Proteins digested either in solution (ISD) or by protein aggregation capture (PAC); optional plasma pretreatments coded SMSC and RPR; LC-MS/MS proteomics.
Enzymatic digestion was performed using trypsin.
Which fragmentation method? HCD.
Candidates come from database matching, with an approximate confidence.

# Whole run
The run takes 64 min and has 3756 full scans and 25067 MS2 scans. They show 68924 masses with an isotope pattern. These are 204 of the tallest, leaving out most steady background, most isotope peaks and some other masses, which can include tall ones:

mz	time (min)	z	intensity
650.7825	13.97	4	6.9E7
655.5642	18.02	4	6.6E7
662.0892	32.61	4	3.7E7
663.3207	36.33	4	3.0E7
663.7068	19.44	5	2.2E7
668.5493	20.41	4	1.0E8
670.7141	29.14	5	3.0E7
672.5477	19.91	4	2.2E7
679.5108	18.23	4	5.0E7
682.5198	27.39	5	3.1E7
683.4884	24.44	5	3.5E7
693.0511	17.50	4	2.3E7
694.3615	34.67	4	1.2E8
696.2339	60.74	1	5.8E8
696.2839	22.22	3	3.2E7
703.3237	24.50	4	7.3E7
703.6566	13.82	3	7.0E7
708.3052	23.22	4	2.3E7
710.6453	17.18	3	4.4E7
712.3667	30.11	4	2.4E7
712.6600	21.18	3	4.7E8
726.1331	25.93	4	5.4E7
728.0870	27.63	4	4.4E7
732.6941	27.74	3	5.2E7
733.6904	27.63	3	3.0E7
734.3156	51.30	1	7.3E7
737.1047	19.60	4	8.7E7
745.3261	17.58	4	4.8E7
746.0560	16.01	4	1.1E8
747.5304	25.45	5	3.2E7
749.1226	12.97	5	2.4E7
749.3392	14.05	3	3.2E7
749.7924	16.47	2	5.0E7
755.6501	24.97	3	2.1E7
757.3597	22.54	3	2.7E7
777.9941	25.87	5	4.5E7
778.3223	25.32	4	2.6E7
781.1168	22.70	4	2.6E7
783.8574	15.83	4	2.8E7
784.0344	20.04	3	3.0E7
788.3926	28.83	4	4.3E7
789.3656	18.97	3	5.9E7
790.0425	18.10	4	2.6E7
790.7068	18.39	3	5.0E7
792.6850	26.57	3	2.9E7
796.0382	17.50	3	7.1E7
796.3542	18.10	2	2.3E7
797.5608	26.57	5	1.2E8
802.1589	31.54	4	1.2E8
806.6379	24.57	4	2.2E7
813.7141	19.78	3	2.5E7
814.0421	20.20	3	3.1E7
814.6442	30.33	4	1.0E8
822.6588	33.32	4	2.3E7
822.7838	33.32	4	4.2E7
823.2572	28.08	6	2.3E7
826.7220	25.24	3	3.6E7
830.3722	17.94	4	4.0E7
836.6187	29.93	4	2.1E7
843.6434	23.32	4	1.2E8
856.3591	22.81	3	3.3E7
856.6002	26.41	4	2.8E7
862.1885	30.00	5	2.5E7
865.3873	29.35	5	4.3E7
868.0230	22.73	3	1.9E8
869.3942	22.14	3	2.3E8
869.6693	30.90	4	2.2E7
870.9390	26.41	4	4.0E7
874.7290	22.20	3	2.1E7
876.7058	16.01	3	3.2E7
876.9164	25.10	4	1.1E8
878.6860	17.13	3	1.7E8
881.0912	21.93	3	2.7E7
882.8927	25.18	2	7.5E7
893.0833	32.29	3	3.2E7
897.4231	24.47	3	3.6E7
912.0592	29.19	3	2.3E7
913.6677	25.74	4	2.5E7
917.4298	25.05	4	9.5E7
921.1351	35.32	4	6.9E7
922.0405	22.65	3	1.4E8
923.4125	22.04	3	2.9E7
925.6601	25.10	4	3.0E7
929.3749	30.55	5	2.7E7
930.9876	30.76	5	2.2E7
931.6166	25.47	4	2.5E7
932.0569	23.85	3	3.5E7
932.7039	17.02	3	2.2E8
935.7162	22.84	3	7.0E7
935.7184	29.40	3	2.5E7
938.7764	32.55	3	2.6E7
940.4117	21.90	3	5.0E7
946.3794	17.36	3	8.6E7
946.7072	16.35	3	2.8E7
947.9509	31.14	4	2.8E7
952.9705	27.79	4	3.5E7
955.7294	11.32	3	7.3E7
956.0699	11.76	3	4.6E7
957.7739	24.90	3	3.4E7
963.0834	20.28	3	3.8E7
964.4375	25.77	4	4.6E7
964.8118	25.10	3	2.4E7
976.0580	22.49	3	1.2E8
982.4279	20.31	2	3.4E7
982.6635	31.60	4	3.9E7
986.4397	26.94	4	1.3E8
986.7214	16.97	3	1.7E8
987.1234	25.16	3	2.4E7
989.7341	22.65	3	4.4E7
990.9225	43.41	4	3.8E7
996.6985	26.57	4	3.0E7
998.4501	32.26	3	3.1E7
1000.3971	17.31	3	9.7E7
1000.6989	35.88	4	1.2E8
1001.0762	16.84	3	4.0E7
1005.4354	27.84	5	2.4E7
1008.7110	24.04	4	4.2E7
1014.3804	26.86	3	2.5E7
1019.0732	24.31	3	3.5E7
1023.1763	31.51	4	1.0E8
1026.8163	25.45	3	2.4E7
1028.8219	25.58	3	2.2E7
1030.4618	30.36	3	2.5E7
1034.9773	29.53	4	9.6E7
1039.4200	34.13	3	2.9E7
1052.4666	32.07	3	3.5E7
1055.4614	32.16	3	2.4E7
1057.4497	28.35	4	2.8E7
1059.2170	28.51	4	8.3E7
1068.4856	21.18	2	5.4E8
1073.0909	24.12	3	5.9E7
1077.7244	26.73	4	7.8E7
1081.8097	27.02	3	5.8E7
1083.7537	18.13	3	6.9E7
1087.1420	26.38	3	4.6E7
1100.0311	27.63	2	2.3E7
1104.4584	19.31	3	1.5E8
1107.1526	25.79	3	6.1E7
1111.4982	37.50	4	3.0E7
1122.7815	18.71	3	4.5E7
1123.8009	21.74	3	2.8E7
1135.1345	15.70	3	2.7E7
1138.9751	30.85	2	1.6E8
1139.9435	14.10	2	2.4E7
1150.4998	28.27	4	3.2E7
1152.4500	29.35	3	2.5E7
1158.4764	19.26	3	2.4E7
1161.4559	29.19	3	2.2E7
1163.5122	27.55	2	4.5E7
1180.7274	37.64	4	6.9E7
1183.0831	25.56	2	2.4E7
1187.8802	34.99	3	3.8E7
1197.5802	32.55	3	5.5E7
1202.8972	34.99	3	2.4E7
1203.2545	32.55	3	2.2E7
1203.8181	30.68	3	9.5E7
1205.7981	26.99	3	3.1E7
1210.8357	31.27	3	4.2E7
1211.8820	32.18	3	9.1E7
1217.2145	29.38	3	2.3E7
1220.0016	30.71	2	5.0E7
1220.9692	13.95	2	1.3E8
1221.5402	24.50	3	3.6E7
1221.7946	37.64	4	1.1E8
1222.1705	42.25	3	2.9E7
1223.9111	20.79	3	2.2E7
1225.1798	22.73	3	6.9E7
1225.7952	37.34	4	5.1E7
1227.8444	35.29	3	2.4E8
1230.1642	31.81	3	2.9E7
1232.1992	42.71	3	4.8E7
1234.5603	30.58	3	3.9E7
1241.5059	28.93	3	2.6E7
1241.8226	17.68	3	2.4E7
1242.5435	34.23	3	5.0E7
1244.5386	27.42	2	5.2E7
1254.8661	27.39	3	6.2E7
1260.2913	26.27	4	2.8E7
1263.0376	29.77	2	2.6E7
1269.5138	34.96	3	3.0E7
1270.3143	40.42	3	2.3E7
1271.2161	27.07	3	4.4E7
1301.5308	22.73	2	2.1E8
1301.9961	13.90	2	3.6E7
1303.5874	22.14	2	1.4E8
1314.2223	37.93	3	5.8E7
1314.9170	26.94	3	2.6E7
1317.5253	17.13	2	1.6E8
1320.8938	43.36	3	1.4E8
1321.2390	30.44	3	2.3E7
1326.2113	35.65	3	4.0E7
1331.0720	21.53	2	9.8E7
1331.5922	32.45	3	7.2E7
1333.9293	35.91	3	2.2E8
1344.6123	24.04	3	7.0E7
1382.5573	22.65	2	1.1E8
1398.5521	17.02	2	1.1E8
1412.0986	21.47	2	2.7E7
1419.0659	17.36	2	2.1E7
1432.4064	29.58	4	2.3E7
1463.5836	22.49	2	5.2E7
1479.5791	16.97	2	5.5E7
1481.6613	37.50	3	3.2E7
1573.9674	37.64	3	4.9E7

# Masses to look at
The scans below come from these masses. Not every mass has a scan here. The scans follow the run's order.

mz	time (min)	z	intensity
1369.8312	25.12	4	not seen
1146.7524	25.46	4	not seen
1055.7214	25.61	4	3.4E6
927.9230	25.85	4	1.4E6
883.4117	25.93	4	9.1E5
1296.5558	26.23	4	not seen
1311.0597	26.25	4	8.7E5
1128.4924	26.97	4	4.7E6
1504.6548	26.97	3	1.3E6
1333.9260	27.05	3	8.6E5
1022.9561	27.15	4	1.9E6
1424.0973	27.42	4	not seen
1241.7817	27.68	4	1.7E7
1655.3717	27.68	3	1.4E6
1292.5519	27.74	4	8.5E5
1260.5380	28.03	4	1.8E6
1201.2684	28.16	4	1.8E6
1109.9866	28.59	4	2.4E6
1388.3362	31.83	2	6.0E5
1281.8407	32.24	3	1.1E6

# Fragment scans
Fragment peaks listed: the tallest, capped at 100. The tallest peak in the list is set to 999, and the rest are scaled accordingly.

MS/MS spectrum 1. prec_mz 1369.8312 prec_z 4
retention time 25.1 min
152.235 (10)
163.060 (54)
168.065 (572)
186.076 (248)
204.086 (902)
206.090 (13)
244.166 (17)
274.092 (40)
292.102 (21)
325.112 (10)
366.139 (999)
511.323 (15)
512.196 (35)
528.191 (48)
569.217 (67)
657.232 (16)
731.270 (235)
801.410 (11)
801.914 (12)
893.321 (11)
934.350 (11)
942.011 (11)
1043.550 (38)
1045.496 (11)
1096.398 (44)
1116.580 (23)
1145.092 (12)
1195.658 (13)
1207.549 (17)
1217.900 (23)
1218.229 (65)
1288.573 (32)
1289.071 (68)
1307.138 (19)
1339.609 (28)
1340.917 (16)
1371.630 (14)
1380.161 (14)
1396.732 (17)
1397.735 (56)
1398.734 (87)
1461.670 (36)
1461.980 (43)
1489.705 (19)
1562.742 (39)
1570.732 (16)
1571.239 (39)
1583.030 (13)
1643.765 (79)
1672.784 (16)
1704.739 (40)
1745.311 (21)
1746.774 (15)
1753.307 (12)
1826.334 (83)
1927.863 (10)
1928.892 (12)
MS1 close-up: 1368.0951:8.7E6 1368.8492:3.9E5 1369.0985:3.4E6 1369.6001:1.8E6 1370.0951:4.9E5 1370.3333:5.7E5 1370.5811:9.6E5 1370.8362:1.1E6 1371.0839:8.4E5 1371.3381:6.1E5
Identified fragments: -
Call: unknown

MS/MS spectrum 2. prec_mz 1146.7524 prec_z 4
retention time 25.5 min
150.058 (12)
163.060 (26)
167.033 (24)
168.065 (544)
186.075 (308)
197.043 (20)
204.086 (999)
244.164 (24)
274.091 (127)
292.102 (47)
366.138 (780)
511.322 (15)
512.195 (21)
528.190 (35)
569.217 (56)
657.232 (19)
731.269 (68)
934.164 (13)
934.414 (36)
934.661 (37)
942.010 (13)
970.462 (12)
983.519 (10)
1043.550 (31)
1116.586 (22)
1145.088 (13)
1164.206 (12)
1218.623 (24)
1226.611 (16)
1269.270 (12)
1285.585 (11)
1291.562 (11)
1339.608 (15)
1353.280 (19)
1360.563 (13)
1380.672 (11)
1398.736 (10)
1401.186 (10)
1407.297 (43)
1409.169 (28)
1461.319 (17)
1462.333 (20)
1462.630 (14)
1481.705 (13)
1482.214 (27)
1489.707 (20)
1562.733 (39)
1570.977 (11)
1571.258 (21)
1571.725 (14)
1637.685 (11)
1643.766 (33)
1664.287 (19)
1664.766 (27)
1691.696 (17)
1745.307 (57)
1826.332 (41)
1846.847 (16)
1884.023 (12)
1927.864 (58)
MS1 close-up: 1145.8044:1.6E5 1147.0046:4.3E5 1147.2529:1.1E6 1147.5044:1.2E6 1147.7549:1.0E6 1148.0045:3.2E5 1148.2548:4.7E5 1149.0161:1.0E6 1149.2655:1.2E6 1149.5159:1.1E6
Identified fragments: -
Call: no reliable match

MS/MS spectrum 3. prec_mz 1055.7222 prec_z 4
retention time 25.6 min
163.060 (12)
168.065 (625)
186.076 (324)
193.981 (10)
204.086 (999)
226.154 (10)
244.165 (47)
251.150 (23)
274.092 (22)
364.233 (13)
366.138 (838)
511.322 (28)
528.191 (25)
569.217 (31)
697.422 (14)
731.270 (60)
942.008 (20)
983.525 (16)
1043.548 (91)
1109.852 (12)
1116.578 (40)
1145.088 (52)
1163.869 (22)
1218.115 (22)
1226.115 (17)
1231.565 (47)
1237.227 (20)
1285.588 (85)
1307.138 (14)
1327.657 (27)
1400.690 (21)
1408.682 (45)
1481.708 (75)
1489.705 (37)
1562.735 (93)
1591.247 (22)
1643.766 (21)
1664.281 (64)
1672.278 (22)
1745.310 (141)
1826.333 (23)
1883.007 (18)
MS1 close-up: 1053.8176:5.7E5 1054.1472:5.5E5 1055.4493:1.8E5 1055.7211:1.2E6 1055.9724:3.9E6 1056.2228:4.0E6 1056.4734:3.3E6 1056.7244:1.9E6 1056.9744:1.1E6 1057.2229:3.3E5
Identified fragments:
ox HexNAc-2H2O: 168.065
ox HexNAc-H2O: 186.076
ox HexNAc: 204.086
y2-H2O: 226.154
y2: 244.165
b2: 251.150
b3: 364.233
ox HexHexNAc: 366.138
y5: 511.322
ox Hex2HexNAc: 528.191
y7: 697.422
Y0++: 942.008
Y1++: 1043.548
Y1+Fuc++: 1116.578
Y2++: 1145.088
Y2+Fuc++: 1218.115
Y3++: 1226.115
Y4++: 1307.138
Y0: 1883.007
Call: LHINHNN(HexNAc6Hex6Fuc1)LTESVGPLPK
Posterior probability: 90%

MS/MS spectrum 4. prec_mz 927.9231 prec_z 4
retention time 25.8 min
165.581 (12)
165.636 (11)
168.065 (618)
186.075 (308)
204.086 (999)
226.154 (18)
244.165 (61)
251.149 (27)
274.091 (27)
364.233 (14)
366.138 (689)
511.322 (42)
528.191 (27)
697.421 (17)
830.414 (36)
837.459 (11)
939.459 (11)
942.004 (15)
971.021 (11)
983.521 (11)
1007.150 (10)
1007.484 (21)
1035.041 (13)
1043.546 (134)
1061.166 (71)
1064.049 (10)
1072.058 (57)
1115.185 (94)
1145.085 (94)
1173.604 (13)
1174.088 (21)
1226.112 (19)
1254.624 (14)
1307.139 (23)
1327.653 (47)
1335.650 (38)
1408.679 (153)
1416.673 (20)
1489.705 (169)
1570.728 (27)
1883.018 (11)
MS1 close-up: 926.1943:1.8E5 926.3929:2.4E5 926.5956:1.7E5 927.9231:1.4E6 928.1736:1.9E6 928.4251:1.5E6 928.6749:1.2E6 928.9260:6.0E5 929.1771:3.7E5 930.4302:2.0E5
Identified fragments:
ox HexNAc-2H2O: 168.065
ox HexNAc-H2O: 186.075
ox HexNAc: 204.086
y2-H2O: 226.154
y2: 244.165
b2: 251.149
b3: 364.233
ox HexHexNAc: 366.138
y5: 511.322
ox Hex2HexNAc: 528.191
y7: 697.421
Y0++: 942.004
Y1++: 1043.546
Y2++: 1145.085
Y3++: 1226.112
Y4++: 1307.139
Y0: 1883.018
Call: LHINHNN(HexNAc5Hex5)LTESVGPLPK
Posterior probability: 90%

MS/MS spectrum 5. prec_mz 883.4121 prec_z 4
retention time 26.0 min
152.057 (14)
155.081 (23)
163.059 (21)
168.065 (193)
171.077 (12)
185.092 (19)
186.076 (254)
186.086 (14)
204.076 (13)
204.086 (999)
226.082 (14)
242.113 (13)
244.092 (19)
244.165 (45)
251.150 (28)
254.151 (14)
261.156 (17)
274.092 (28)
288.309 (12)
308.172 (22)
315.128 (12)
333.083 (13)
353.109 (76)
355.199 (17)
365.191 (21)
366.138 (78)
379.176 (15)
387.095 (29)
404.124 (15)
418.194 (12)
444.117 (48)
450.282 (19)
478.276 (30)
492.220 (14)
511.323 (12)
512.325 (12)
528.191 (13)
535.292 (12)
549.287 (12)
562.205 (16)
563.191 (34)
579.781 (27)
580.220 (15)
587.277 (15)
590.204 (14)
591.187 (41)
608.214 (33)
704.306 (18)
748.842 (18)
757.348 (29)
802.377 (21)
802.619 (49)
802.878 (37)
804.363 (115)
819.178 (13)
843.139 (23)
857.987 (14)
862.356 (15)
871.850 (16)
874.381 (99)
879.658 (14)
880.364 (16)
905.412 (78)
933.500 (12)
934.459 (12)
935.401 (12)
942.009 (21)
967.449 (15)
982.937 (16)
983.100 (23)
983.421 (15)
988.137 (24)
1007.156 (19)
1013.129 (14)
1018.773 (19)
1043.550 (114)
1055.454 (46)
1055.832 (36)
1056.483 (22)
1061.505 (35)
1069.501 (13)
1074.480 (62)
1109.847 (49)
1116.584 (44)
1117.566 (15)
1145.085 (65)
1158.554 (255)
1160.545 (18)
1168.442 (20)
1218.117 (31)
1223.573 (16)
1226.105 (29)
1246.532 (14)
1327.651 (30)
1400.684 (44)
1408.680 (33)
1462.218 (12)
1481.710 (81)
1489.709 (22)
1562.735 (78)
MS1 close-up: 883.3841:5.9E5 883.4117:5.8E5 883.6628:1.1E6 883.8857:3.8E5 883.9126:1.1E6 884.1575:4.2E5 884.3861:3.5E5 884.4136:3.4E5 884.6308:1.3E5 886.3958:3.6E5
Identified fragments:
GP internal: 155.081
ox HexNAc-2H2O: 168.065
ox HexNAc-H2O: 186.076
ox HexNAc: 204.086
y2: 244.165
b2: 251.150
VGP internal: 254.151
b5++: 308.172
b6++: 365.191
ox HexHexNAc: 366.138
a4: 450.282
b4: 478.276
y5: 511.323
ox Hex2HexNAc: 528.191
Y0++: 942.009
Y1++: 1043.550
Y1+Fuc++: 1116.584
Y2++: 1145.085
Y2+Fuc++: 1218.117
Y3++: 1226.105
Call: LHINHNN(HexNAc5Hex3Fuc1)LTESVGPLPK
Posterior probability: 90%

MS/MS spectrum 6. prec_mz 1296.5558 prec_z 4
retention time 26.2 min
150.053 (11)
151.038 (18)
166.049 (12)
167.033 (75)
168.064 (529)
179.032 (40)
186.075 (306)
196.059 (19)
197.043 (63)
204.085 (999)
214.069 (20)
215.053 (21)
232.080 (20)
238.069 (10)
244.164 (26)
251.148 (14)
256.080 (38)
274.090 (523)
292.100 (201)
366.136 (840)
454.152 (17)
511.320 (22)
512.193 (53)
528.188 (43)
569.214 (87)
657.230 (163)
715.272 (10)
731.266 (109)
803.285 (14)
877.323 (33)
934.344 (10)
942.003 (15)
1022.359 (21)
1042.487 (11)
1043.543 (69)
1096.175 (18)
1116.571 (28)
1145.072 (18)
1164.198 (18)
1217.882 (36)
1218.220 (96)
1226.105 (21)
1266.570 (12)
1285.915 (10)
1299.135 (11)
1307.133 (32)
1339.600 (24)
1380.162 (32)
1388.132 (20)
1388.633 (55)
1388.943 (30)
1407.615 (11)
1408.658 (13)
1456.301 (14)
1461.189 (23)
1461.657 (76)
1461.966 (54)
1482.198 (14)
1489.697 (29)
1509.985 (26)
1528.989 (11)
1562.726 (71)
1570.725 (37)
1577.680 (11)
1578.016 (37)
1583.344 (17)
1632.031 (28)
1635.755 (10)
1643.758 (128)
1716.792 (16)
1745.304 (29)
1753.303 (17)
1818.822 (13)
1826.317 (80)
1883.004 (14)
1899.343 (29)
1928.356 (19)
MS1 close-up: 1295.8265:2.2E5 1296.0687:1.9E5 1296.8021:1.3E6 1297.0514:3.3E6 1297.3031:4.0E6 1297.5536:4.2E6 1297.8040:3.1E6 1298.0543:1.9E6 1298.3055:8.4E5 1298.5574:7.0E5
Identified fragments: -
Call: no peptide assigned

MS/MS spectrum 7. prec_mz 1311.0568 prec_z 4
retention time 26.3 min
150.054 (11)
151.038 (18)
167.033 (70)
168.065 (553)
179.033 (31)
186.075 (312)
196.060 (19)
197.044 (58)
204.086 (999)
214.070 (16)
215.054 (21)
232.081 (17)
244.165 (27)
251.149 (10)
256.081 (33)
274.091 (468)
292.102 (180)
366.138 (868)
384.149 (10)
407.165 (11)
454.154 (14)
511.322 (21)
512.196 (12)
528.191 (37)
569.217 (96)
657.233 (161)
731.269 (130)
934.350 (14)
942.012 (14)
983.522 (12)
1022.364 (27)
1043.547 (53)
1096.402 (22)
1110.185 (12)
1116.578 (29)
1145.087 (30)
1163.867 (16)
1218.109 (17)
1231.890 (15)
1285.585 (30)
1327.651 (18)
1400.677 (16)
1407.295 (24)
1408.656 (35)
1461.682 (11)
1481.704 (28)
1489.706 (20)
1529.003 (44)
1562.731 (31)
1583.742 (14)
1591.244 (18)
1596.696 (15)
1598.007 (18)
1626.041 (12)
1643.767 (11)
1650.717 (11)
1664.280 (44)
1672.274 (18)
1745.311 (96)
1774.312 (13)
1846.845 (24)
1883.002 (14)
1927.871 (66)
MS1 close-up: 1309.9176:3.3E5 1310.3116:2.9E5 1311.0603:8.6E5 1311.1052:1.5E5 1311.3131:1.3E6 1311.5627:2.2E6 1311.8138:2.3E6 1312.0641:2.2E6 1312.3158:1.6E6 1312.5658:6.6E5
Identified fragments: -
Call: unknown

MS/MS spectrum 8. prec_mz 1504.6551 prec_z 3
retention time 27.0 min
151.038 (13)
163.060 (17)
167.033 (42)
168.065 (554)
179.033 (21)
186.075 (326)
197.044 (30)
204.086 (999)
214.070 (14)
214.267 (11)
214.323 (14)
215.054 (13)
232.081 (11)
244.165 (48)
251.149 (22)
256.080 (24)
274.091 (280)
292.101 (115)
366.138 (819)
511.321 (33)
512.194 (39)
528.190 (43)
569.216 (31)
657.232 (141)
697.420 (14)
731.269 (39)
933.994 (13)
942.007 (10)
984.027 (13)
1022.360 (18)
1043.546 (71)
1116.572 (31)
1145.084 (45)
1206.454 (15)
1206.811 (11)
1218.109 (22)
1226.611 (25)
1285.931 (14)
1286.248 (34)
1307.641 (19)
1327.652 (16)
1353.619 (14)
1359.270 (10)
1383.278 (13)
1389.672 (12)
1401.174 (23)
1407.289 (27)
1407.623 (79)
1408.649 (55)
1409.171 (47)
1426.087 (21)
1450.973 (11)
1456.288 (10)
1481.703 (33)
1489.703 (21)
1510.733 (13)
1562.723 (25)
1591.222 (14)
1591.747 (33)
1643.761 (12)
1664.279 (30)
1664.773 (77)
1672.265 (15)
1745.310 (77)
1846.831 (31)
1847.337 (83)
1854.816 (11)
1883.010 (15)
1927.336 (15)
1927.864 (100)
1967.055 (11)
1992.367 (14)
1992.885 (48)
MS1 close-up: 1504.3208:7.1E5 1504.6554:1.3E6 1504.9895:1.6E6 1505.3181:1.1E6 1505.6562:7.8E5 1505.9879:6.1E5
Identified fragments:
ox HexNAc-2H2O: 168.065
ox HexNAc-H2O: 186.075
ox HexNAc: 204.086
y2: 244.165
b2: 251.149
ox NeuAc-H2O: 274.091
ox NeuAc: 292.101
ox HexHexNAc: 366.138
y5: 511.321
ox HexHexNAcFuc: 512.194
ox Hex2HexNAc: 528.190
ox HexHexNAcNeuAc: 657.232
y7: 697.420
Y0++: 942.007
Y1++: 1043.546
Y1+Fuc++: 1116.572
Y2++: 1145.084
Y2+Fuc++: 1218.109
Y0: 1883.010
Call: LHINHNN(HexNAc6Hex6Fuc1NeuAc1)LTESVGPLPK selected as M+1
Posterior probability: 90%

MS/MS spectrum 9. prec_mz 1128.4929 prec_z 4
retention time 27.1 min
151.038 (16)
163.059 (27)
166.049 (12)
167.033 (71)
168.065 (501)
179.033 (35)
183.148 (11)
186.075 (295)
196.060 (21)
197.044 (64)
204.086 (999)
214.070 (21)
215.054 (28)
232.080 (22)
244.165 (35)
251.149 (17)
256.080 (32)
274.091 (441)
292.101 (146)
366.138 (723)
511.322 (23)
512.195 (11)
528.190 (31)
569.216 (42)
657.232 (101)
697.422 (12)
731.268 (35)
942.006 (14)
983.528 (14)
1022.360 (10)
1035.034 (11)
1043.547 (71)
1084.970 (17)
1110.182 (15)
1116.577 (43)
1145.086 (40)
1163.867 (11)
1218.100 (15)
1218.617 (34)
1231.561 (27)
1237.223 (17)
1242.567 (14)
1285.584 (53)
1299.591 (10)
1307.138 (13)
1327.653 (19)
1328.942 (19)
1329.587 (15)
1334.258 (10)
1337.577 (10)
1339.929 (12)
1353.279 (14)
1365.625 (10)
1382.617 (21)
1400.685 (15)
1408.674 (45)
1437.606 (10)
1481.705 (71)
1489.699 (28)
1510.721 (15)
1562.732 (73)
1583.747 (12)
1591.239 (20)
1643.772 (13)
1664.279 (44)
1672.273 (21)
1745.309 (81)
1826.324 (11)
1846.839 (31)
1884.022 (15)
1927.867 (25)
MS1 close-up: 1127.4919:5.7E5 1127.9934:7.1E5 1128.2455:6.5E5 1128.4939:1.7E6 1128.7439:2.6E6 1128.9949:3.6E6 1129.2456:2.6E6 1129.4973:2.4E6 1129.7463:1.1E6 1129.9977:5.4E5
Identified fragments:
ox HexNAc-2H2O: 168.065
ox HexNAc-H2O: 186.075
ox HexNAc: 204.086
y2: 244.165
b2: 251.149
ox NeuAc-H2O: 274.091
ox NeuAc: 292.101
ox HexHexNAc: 366.138
y5: 511.322
ox HexHexNAcFuc: 512.195
ox Hex2HexNAc: 528.190
ox HexHexNAcNeuAc: 657.232
y7: 697.422
Y0++: 942.006
Y1++: 1043.547
Y1+Fuc++: 1116.577
Y2++: 1145.086
Y2+Fuc++: 1218.100
Y4++: 1307.138
Call: LHINHNN(HexNAc6Hex6Fuc1NeuAc1)LTESVGPLPK
Posterior probability: 90%

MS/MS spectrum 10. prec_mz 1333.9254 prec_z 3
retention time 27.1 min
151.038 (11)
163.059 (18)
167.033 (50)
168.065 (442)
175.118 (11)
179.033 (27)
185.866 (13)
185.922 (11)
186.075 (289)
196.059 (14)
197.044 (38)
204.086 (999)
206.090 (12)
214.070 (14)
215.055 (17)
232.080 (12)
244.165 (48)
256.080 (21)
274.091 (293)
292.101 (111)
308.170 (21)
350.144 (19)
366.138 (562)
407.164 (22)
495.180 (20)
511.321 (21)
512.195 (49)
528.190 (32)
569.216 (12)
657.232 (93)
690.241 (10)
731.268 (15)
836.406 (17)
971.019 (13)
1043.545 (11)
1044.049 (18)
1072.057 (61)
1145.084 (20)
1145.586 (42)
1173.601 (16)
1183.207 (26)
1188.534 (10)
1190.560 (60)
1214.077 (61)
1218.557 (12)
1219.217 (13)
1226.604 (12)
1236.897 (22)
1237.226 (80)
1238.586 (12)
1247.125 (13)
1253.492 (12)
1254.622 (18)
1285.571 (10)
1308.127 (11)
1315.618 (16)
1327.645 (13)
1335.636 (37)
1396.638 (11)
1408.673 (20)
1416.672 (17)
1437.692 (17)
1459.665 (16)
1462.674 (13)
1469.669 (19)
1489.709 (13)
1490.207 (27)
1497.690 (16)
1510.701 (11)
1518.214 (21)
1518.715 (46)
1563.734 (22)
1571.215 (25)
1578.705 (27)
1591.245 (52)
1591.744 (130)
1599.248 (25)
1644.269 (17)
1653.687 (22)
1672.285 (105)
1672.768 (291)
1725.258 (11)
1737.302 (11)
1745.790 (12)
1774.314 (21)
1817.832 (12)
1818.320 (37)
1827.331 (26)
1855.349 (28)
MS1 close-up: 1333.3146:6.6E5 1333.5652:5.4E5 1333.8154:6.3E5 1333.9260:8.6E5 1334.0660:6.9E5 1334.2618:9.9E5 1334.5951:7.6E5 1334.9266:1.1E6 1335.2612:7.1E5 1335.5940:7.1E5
Identified fragments: -
Call: no peptide assigned

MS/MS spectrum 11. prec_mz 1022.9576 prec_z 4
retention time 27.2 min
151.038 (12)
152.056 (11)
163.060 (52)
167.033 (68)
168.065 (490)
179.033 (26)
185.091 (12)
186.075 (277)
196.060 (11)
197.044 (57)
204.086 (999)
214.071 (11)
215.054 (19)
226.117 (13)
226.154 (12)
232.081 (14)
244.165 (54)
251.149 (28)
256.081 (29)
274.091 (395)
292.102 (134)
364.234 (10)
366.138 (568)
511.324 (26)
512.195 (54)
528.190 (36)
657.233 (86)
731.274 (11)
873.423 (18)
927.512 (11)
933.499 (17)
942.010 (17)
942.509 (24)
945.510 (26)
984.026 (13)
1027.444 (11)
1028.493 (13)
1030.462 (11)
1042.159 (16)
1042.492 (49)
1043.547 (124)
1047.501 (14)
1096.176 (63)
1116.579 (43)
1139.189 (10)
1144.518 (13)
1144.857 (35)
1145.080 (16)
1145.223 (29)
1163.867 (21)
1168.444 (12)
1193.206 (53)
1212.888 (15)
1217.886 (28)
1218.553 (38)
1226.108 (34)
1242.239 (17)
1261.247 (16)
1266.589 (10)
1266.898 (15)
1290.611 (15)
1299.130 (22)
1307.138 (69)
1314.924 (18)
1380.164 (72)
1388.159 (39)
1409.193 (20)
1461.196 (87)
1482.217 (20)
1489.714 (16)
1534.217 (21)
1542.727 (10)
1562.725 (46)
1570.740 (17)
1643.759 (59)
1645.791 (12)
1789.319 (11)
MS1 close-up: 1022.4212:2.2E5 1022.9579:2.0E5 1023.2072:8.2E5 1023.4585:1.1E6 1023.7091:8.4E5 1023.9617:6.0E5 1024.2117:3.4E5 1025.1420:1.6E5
Identified fragments:
ox HexNAc-2H2O: 168.065
ox HexNAc-H2O: 186.075
ox HexNAc: 204.086
y2-H2O: 226.154
y2: 244.165
b2: 251.149
ox NeuAc-H2O: 274.091
ox NeuAc: 292.102
b3: 364.234
ox HexHexNAc: 366.138
y5: 511.324
ox HexHexNAcFuc: 512.195
ox Hex2HexNAc: 528.190
ox HexHexNAcNeuAc: 657.233
y9: 927.512
Y0++: 942.010
Y0++ isotope: 942.509
Y1++: 1043.547
Y1+Fuc++: 1116.579
Y2++: 1145.080
Y3++: 1226.108
Y4++: 1307.138
Y5++: 1388.159
Call: LHINHNNLTESVGPLPK with an N-glycan of about 2206 Da, composition not settled
Posterior probability: 90%

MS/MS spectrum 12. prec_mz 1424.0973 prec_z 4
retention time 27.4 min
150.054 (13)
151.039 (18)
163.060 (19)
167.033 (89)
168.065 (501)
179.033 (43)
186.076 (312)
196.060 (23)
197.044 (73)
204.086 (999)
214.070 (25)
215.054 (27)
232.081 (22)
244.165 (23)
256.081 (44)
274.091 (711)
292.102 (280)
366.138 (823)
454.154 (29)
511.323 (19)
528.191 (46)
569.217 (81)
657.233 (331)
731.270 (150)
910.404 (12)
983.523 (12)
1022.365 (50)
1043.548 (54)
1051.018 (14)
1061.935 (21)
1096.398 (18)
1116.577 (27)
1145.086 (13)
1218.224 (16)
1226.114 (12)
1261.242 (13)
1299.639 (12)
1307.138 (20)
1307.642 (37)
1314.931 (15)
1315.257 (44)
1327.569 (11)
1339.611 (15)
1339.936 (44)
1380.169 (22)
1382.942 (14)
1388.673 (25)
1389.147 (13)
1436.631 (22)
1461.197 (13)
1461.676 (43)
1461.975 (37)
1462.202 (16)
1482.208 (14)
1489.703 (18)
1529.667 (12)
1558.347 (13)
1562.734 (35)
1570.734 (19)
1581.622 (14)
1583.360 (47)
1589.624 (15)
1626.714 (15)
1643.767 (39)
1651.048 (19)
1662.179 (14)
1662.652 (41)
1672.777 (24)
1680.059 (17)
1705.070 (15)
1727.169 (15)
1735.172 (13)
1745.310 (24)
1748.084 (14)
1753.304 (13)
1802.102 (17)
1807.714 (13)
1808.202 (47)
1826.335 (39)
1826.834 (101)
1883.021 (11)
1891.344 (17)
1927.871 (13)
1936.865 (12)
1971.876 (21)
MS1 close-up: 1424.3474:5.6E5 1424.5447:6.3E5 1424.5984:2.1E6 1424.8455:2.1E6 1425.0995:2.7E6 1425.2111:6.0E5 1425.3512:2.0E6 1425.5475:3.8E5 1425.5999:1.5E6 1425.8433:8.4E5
Identified fragments: -
Call: unassigned

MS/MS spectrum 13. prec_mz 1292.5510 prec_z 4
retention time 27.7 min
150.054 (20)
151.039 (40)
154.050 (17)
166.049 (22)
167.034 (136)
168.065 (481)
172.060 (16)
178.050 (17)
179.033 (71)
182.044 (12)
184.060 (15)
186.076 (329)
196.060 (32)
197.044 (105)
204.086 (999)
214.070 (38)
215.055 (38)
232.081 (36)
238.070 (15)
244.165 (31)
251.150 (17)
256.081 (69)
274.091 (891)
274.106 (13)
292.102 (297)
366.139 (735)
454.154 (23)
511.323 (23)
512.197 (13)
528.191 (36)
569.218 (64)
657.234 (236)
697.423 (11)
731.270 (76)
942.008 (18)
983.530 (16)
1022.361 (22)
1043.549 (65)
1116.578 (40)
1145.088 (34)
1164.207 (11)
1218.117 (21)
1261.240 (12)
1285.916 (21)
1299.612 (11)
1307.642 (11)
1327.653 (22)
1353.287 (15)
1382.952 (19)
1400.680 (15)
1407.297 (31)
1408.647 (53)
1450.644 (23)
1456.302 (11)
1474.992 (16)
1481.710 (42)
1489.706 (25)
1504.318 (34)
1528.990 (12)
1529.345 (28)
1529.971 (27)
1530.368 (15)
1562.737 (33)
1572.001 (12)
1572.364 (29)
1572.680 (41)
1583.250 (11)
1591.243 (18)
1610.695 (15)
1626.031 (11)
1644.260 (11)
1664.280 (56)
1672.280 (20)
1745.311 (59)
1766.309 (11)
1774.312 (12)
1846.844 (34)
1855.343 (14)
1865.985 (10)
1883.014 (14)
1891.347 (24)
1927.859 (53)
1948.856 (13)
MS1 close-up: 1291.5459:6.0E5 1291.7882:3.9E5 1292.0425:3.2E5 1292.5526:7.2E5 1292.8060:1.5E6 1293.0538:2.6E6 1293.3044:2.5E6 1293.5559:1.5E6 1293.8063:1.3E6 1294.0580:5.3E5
Identified fragments:
ox HexNAc-2H2O: 168.065
ox HexNAc-H2O: 186.076
ox HexNAc: 204.086
y2: 244.165
b2: 251.150
ox NeuAc-H2O: 274.091
ox NeuAc: 292.102
ox HexHexNAc: 366.139
y5: 511.323
ox HexHexNAcFuc: 512.197
ox Hex2HexNAc: 528.191
ox HexHexNAcNeuAc: 657.234
y7: 697.423
Y0++: 942.008
Y1++: 1043.549
Y1+Fuc++: 1116.578
Y2++: 1145.088
Y2+Fuc++: 1218.117
Y0: 1883.014
Call: LHINHNN(HexNAc7Hex7Fuc1NeuAc2)LTESVGPLPK
Posterior probability: 90%

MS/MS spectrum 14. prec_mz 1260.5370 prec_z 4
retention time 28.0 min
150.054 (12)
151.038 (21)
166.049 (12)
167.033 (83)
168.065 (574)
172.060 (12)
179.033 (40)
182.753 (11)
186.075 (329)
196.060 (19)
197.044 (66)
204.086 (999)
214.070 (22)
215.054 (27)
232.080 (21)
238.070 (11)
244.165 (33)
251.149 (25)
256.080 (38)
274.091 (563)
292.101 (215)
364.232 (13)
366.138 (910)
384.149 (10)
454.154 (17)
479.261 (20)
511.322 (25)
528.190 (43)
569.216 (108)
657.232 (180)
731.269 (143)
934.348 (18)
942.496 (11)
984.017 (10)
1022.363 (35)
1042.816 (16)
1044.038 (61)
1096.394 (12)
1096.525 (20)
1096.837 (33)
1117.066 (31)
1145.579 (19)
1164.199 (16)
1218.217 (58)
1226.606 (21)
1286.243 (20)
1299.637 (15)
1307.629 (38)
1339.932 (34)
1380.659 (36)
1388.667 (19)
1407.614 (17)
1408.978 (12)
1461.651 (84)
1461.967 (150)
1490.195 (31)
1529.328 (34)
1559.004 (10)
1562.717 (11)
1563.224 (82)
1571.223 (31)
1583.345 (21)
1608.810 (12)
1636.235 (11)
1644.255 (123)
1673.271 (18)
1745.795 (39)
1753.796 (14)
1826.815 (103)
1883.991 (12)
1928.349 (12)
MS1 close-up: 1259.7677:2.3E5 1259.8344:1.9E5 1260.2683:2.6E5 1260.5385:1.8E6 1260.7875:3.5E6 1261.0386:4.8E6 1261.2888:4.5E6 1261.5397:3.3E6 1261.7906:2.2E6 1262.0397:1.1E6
Identified fragments: -
Call: none found

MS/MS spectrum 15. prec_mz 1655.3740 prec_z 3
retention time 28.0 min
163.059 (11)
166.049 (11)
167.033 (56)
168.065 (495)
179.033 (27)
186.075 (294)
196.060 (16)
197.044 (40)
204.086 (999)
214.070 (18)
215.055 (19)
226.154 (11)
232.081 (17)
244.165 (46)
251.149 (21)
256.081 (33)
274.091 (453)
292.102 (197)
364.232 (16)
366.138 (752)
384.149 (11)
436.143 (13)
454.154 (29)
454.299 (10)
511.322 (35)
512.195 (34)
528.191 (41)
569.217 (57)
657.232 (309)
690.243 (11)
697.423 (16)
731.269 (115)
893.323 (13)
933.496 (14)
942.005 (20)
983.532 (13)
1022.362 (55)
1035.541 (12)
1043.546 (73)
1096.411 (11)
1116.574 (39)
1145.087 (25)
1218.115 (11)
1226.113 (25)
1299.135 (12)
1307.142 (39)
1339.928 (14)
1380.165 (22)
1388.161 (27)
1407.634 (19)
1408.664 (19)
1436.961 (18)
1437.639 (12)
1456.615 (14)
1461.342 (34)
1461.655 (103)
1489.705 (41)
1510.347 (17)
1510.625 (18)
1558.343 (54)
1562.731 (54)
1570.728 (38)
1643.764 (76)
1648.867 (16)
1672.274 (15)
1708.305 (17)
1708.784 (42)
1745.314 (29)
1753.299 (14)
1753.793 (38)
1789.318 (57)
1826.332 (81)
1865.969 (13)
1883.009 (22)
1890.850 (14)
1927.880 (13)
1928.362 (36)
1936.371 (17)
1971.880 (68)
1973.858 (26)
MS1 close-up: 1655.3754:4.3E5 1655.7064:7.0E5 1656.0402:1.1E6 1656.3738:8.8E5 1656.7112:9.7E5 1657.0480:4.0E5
Identified fragments:
ox HexNAc-2H2O: 168.065
ox HexNAc-H2O: 186.075
ox HexNAc: 204.086
y2-H2O: 226.154
y2: 244.165
b2: 251.149
ox NeuAc-H2O: 274.091
ox NeuAc: 292.102
b3: 364.232
ox HexHexNAc: 366.138
y4: 454.299
y5: 511.322
ox HexHexNAcFuc: 512.195
ox Hex2HexNAc: 528.191
ox HexHexNAcNeuAc: 657.232
y7: 697.423
Y0++: 942.005
Y1++: 1043.546
Y1+Fuc++: 1116.574
Y2++: 1145.087
Y2+Fuc++: 1218.115
Y3++: 1226.113
Y4++: 1307.142
Y5++: 1388.161
Y0: 1883.009
Call: LHINHNN(HexNAc6Hex7Fuc1NeuAc2)LTESVGPLPK
Posterior probability: 90%

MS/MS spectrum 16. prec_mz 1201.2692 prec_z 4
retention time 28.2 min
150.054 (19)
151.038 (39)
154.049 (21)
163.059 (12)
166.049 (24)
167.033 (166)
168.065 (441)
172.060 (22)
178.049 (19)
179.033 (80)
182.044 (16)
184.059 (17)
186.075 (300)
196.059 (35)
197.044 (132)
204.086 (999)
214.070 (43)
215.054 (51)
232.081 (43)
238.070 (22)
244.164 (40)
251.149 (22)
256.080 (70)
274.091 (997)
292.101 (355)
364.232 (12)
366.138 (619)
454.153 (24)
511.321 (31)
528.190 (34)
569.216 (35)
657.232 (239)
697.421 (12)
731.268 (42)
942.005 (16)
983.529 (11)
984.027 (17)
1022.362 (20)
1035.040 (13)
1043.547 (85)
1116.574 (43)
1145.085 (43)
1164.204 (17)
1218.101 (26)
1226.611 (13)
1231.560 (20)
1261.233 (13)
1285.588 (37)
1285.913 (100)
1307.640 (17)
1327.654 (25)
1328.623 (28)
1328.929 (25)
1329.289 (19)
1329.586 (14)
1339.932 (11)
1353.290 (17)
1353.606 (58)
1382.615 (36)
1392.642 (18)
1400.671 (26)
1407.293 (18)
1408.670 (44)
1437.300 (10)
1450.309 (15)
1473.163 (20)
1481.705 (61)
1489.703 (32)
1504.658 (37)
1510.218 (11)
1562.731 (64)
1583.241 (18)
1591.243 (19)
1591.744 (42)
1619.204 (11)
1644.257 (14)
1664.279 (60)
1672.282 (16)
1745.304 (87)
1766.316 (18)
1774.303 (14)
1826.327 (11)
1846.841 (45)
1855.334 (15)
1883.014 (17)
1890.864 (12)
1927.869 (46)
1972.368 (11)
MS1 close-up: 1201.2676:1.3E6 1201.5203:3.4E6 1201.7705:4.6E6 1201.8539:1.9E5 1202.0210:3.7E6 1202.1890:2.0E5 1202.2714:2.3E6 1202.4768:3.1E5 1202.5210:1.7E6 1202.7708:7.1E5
Identified fragments:
ox HexNAc-2H2O: 168.065
ox HexNAc-H2O: 186.075
ox HexNAc: 204.086
y2: 244.164
b2: 251.149
ox NeuAc-H2O: 274.091
ox NeuAc: 292.101
b3: 364.232
ox HexHexNAc: 366.138
y5: 511.321
ox Hex2HexNAc: 528.190
ox HexHexNAcNeuAc: 657.232
y7: 697.421
Y0++: 942.005
Y1++: 1043.547
Y1+Fuc++: 1116.574
Y2++: 1145.085
Y0: 1883.014
Call: LHINHNN(HexNAc6Hex6Fuc1NeuAc2)LTESVGPLPK
Posterior probability: 90%

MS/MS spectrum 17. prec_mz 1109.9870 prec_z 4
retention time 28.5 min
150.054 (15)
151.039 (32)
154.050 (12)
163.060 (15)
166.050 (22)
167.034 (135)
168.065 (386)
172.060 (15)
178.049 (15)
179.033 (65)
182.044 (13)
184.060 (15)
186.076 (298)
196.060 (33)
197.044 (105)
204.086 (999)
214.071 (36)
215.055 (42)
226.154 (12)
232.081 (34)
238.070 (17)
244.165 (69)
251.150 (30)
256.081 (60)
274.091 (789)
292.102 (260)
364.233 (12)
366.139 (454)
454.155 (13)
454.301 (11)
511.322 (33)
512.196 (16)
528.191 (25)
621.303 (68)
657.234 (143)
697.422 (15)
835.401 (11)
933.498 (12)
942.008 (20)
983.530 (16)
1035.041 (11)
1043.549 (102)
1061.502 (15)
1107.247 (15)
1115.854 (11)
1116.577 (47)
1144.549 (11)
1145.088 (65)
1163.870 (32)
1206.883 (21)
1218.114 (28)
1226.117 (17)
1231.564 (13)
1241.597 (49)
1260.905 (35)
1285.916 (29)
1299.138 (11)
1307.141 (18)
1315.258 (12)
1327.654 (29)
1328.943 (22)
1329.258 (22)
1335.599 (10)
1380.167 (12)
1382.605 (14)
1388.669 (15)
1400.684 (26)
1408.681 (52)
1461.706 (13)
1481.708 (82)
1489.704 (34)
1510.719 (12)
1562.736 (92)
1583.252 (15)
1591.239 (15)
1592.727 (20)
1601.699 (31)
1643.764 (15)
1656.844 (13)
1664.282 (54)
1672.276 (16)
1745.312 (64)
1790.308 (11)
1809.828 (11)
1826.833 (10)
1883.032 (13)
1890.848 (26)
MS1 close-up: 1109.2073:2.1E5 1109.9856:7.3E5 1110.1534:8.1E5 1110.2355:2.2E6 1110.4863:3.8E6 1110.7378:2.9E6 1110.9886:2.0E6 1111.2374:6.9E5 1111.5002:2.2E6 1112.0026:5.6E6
Identified fragments:
ox HexNAc-2H2O: 168.065
ox HexNAc-H2O: 186.076
ox HexNAc: 204.086
y2-H2O: 226.154
y2: 244.165
b2: 251.150
ox NeuAc-H2O: 274.091
ox NeuAc: 292.102
b3: 364.233
ox HexHexNAc: 366.139
y4: 454.301
y5: 511.322
ox HexHexNAcFuc: 512.196
ox Hex2HexNAc: 528.191
ox HexHexNAcNeuAc: 657.234
y7: 697.422
Y0++: 942.008
Y1++: 1043.549
Y1+Fuc++: 1116.577
Y2++: 1145.088
Y2+Fuc++: 1218.114
Y3++: 1226.117
Y4++: 1307.141
Call: LHINHNN(HexNAc5Hex5Fuc1NeuAc2)LTESVGPLPK
Posterior probability: 90%

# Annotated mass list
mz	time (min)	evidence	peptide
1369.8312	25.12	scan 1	no label
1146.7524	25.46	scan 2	no label
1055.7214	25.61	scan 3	LHINHNN(HexNAc6Hex6Fuc1)LTESVGPLPK
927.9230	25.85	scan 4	LHINHNN(HexNAc5Hex5)LTESVGPLPK
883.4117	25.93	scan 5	LHINHNN(HexNAc5Hex3Fuc1)LTESVGPLPK
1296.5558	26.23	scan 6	no label
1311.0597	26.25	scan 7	no label
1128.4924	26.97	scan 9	LHINHNN(HexNAc6Hex6Fuc1NeuAc1)LTESVGPLPK
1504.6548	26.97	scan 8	LHINHNN(HexNAc6Hex6Fuc1NeuAc1)LTESVGPLPK selected as M+1
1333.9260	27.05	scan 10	no label
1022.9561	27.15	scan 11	LHINHNNLTESVGPLPK, glycosylated (about 2206 Da of glycan, composition uncertain)
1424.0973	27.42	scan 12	no label
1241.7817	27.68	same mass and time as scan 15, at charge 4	LHINHNN(HexNAc6Hex7Fuc1NeuAc2)LTESVGPLPK
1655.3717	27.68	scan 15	LHINHNN(HexNAc6Hex7Fuc1NeuAc2)LTESVGPLPK
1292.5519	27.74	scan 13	LHINHNN(HexNAc7Hex7Fuc1NeuAc2)LTESVGPLPK
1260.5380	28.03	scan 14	no label
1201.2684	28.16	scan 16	LHINHNN(HexNAc6Hex6Fuc1NeuAc2)LTESVGPLPK
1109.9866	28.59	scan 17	LHINHNN(HexNAc5Hex5Fuc1NeuAc2)LTESVGPLPK
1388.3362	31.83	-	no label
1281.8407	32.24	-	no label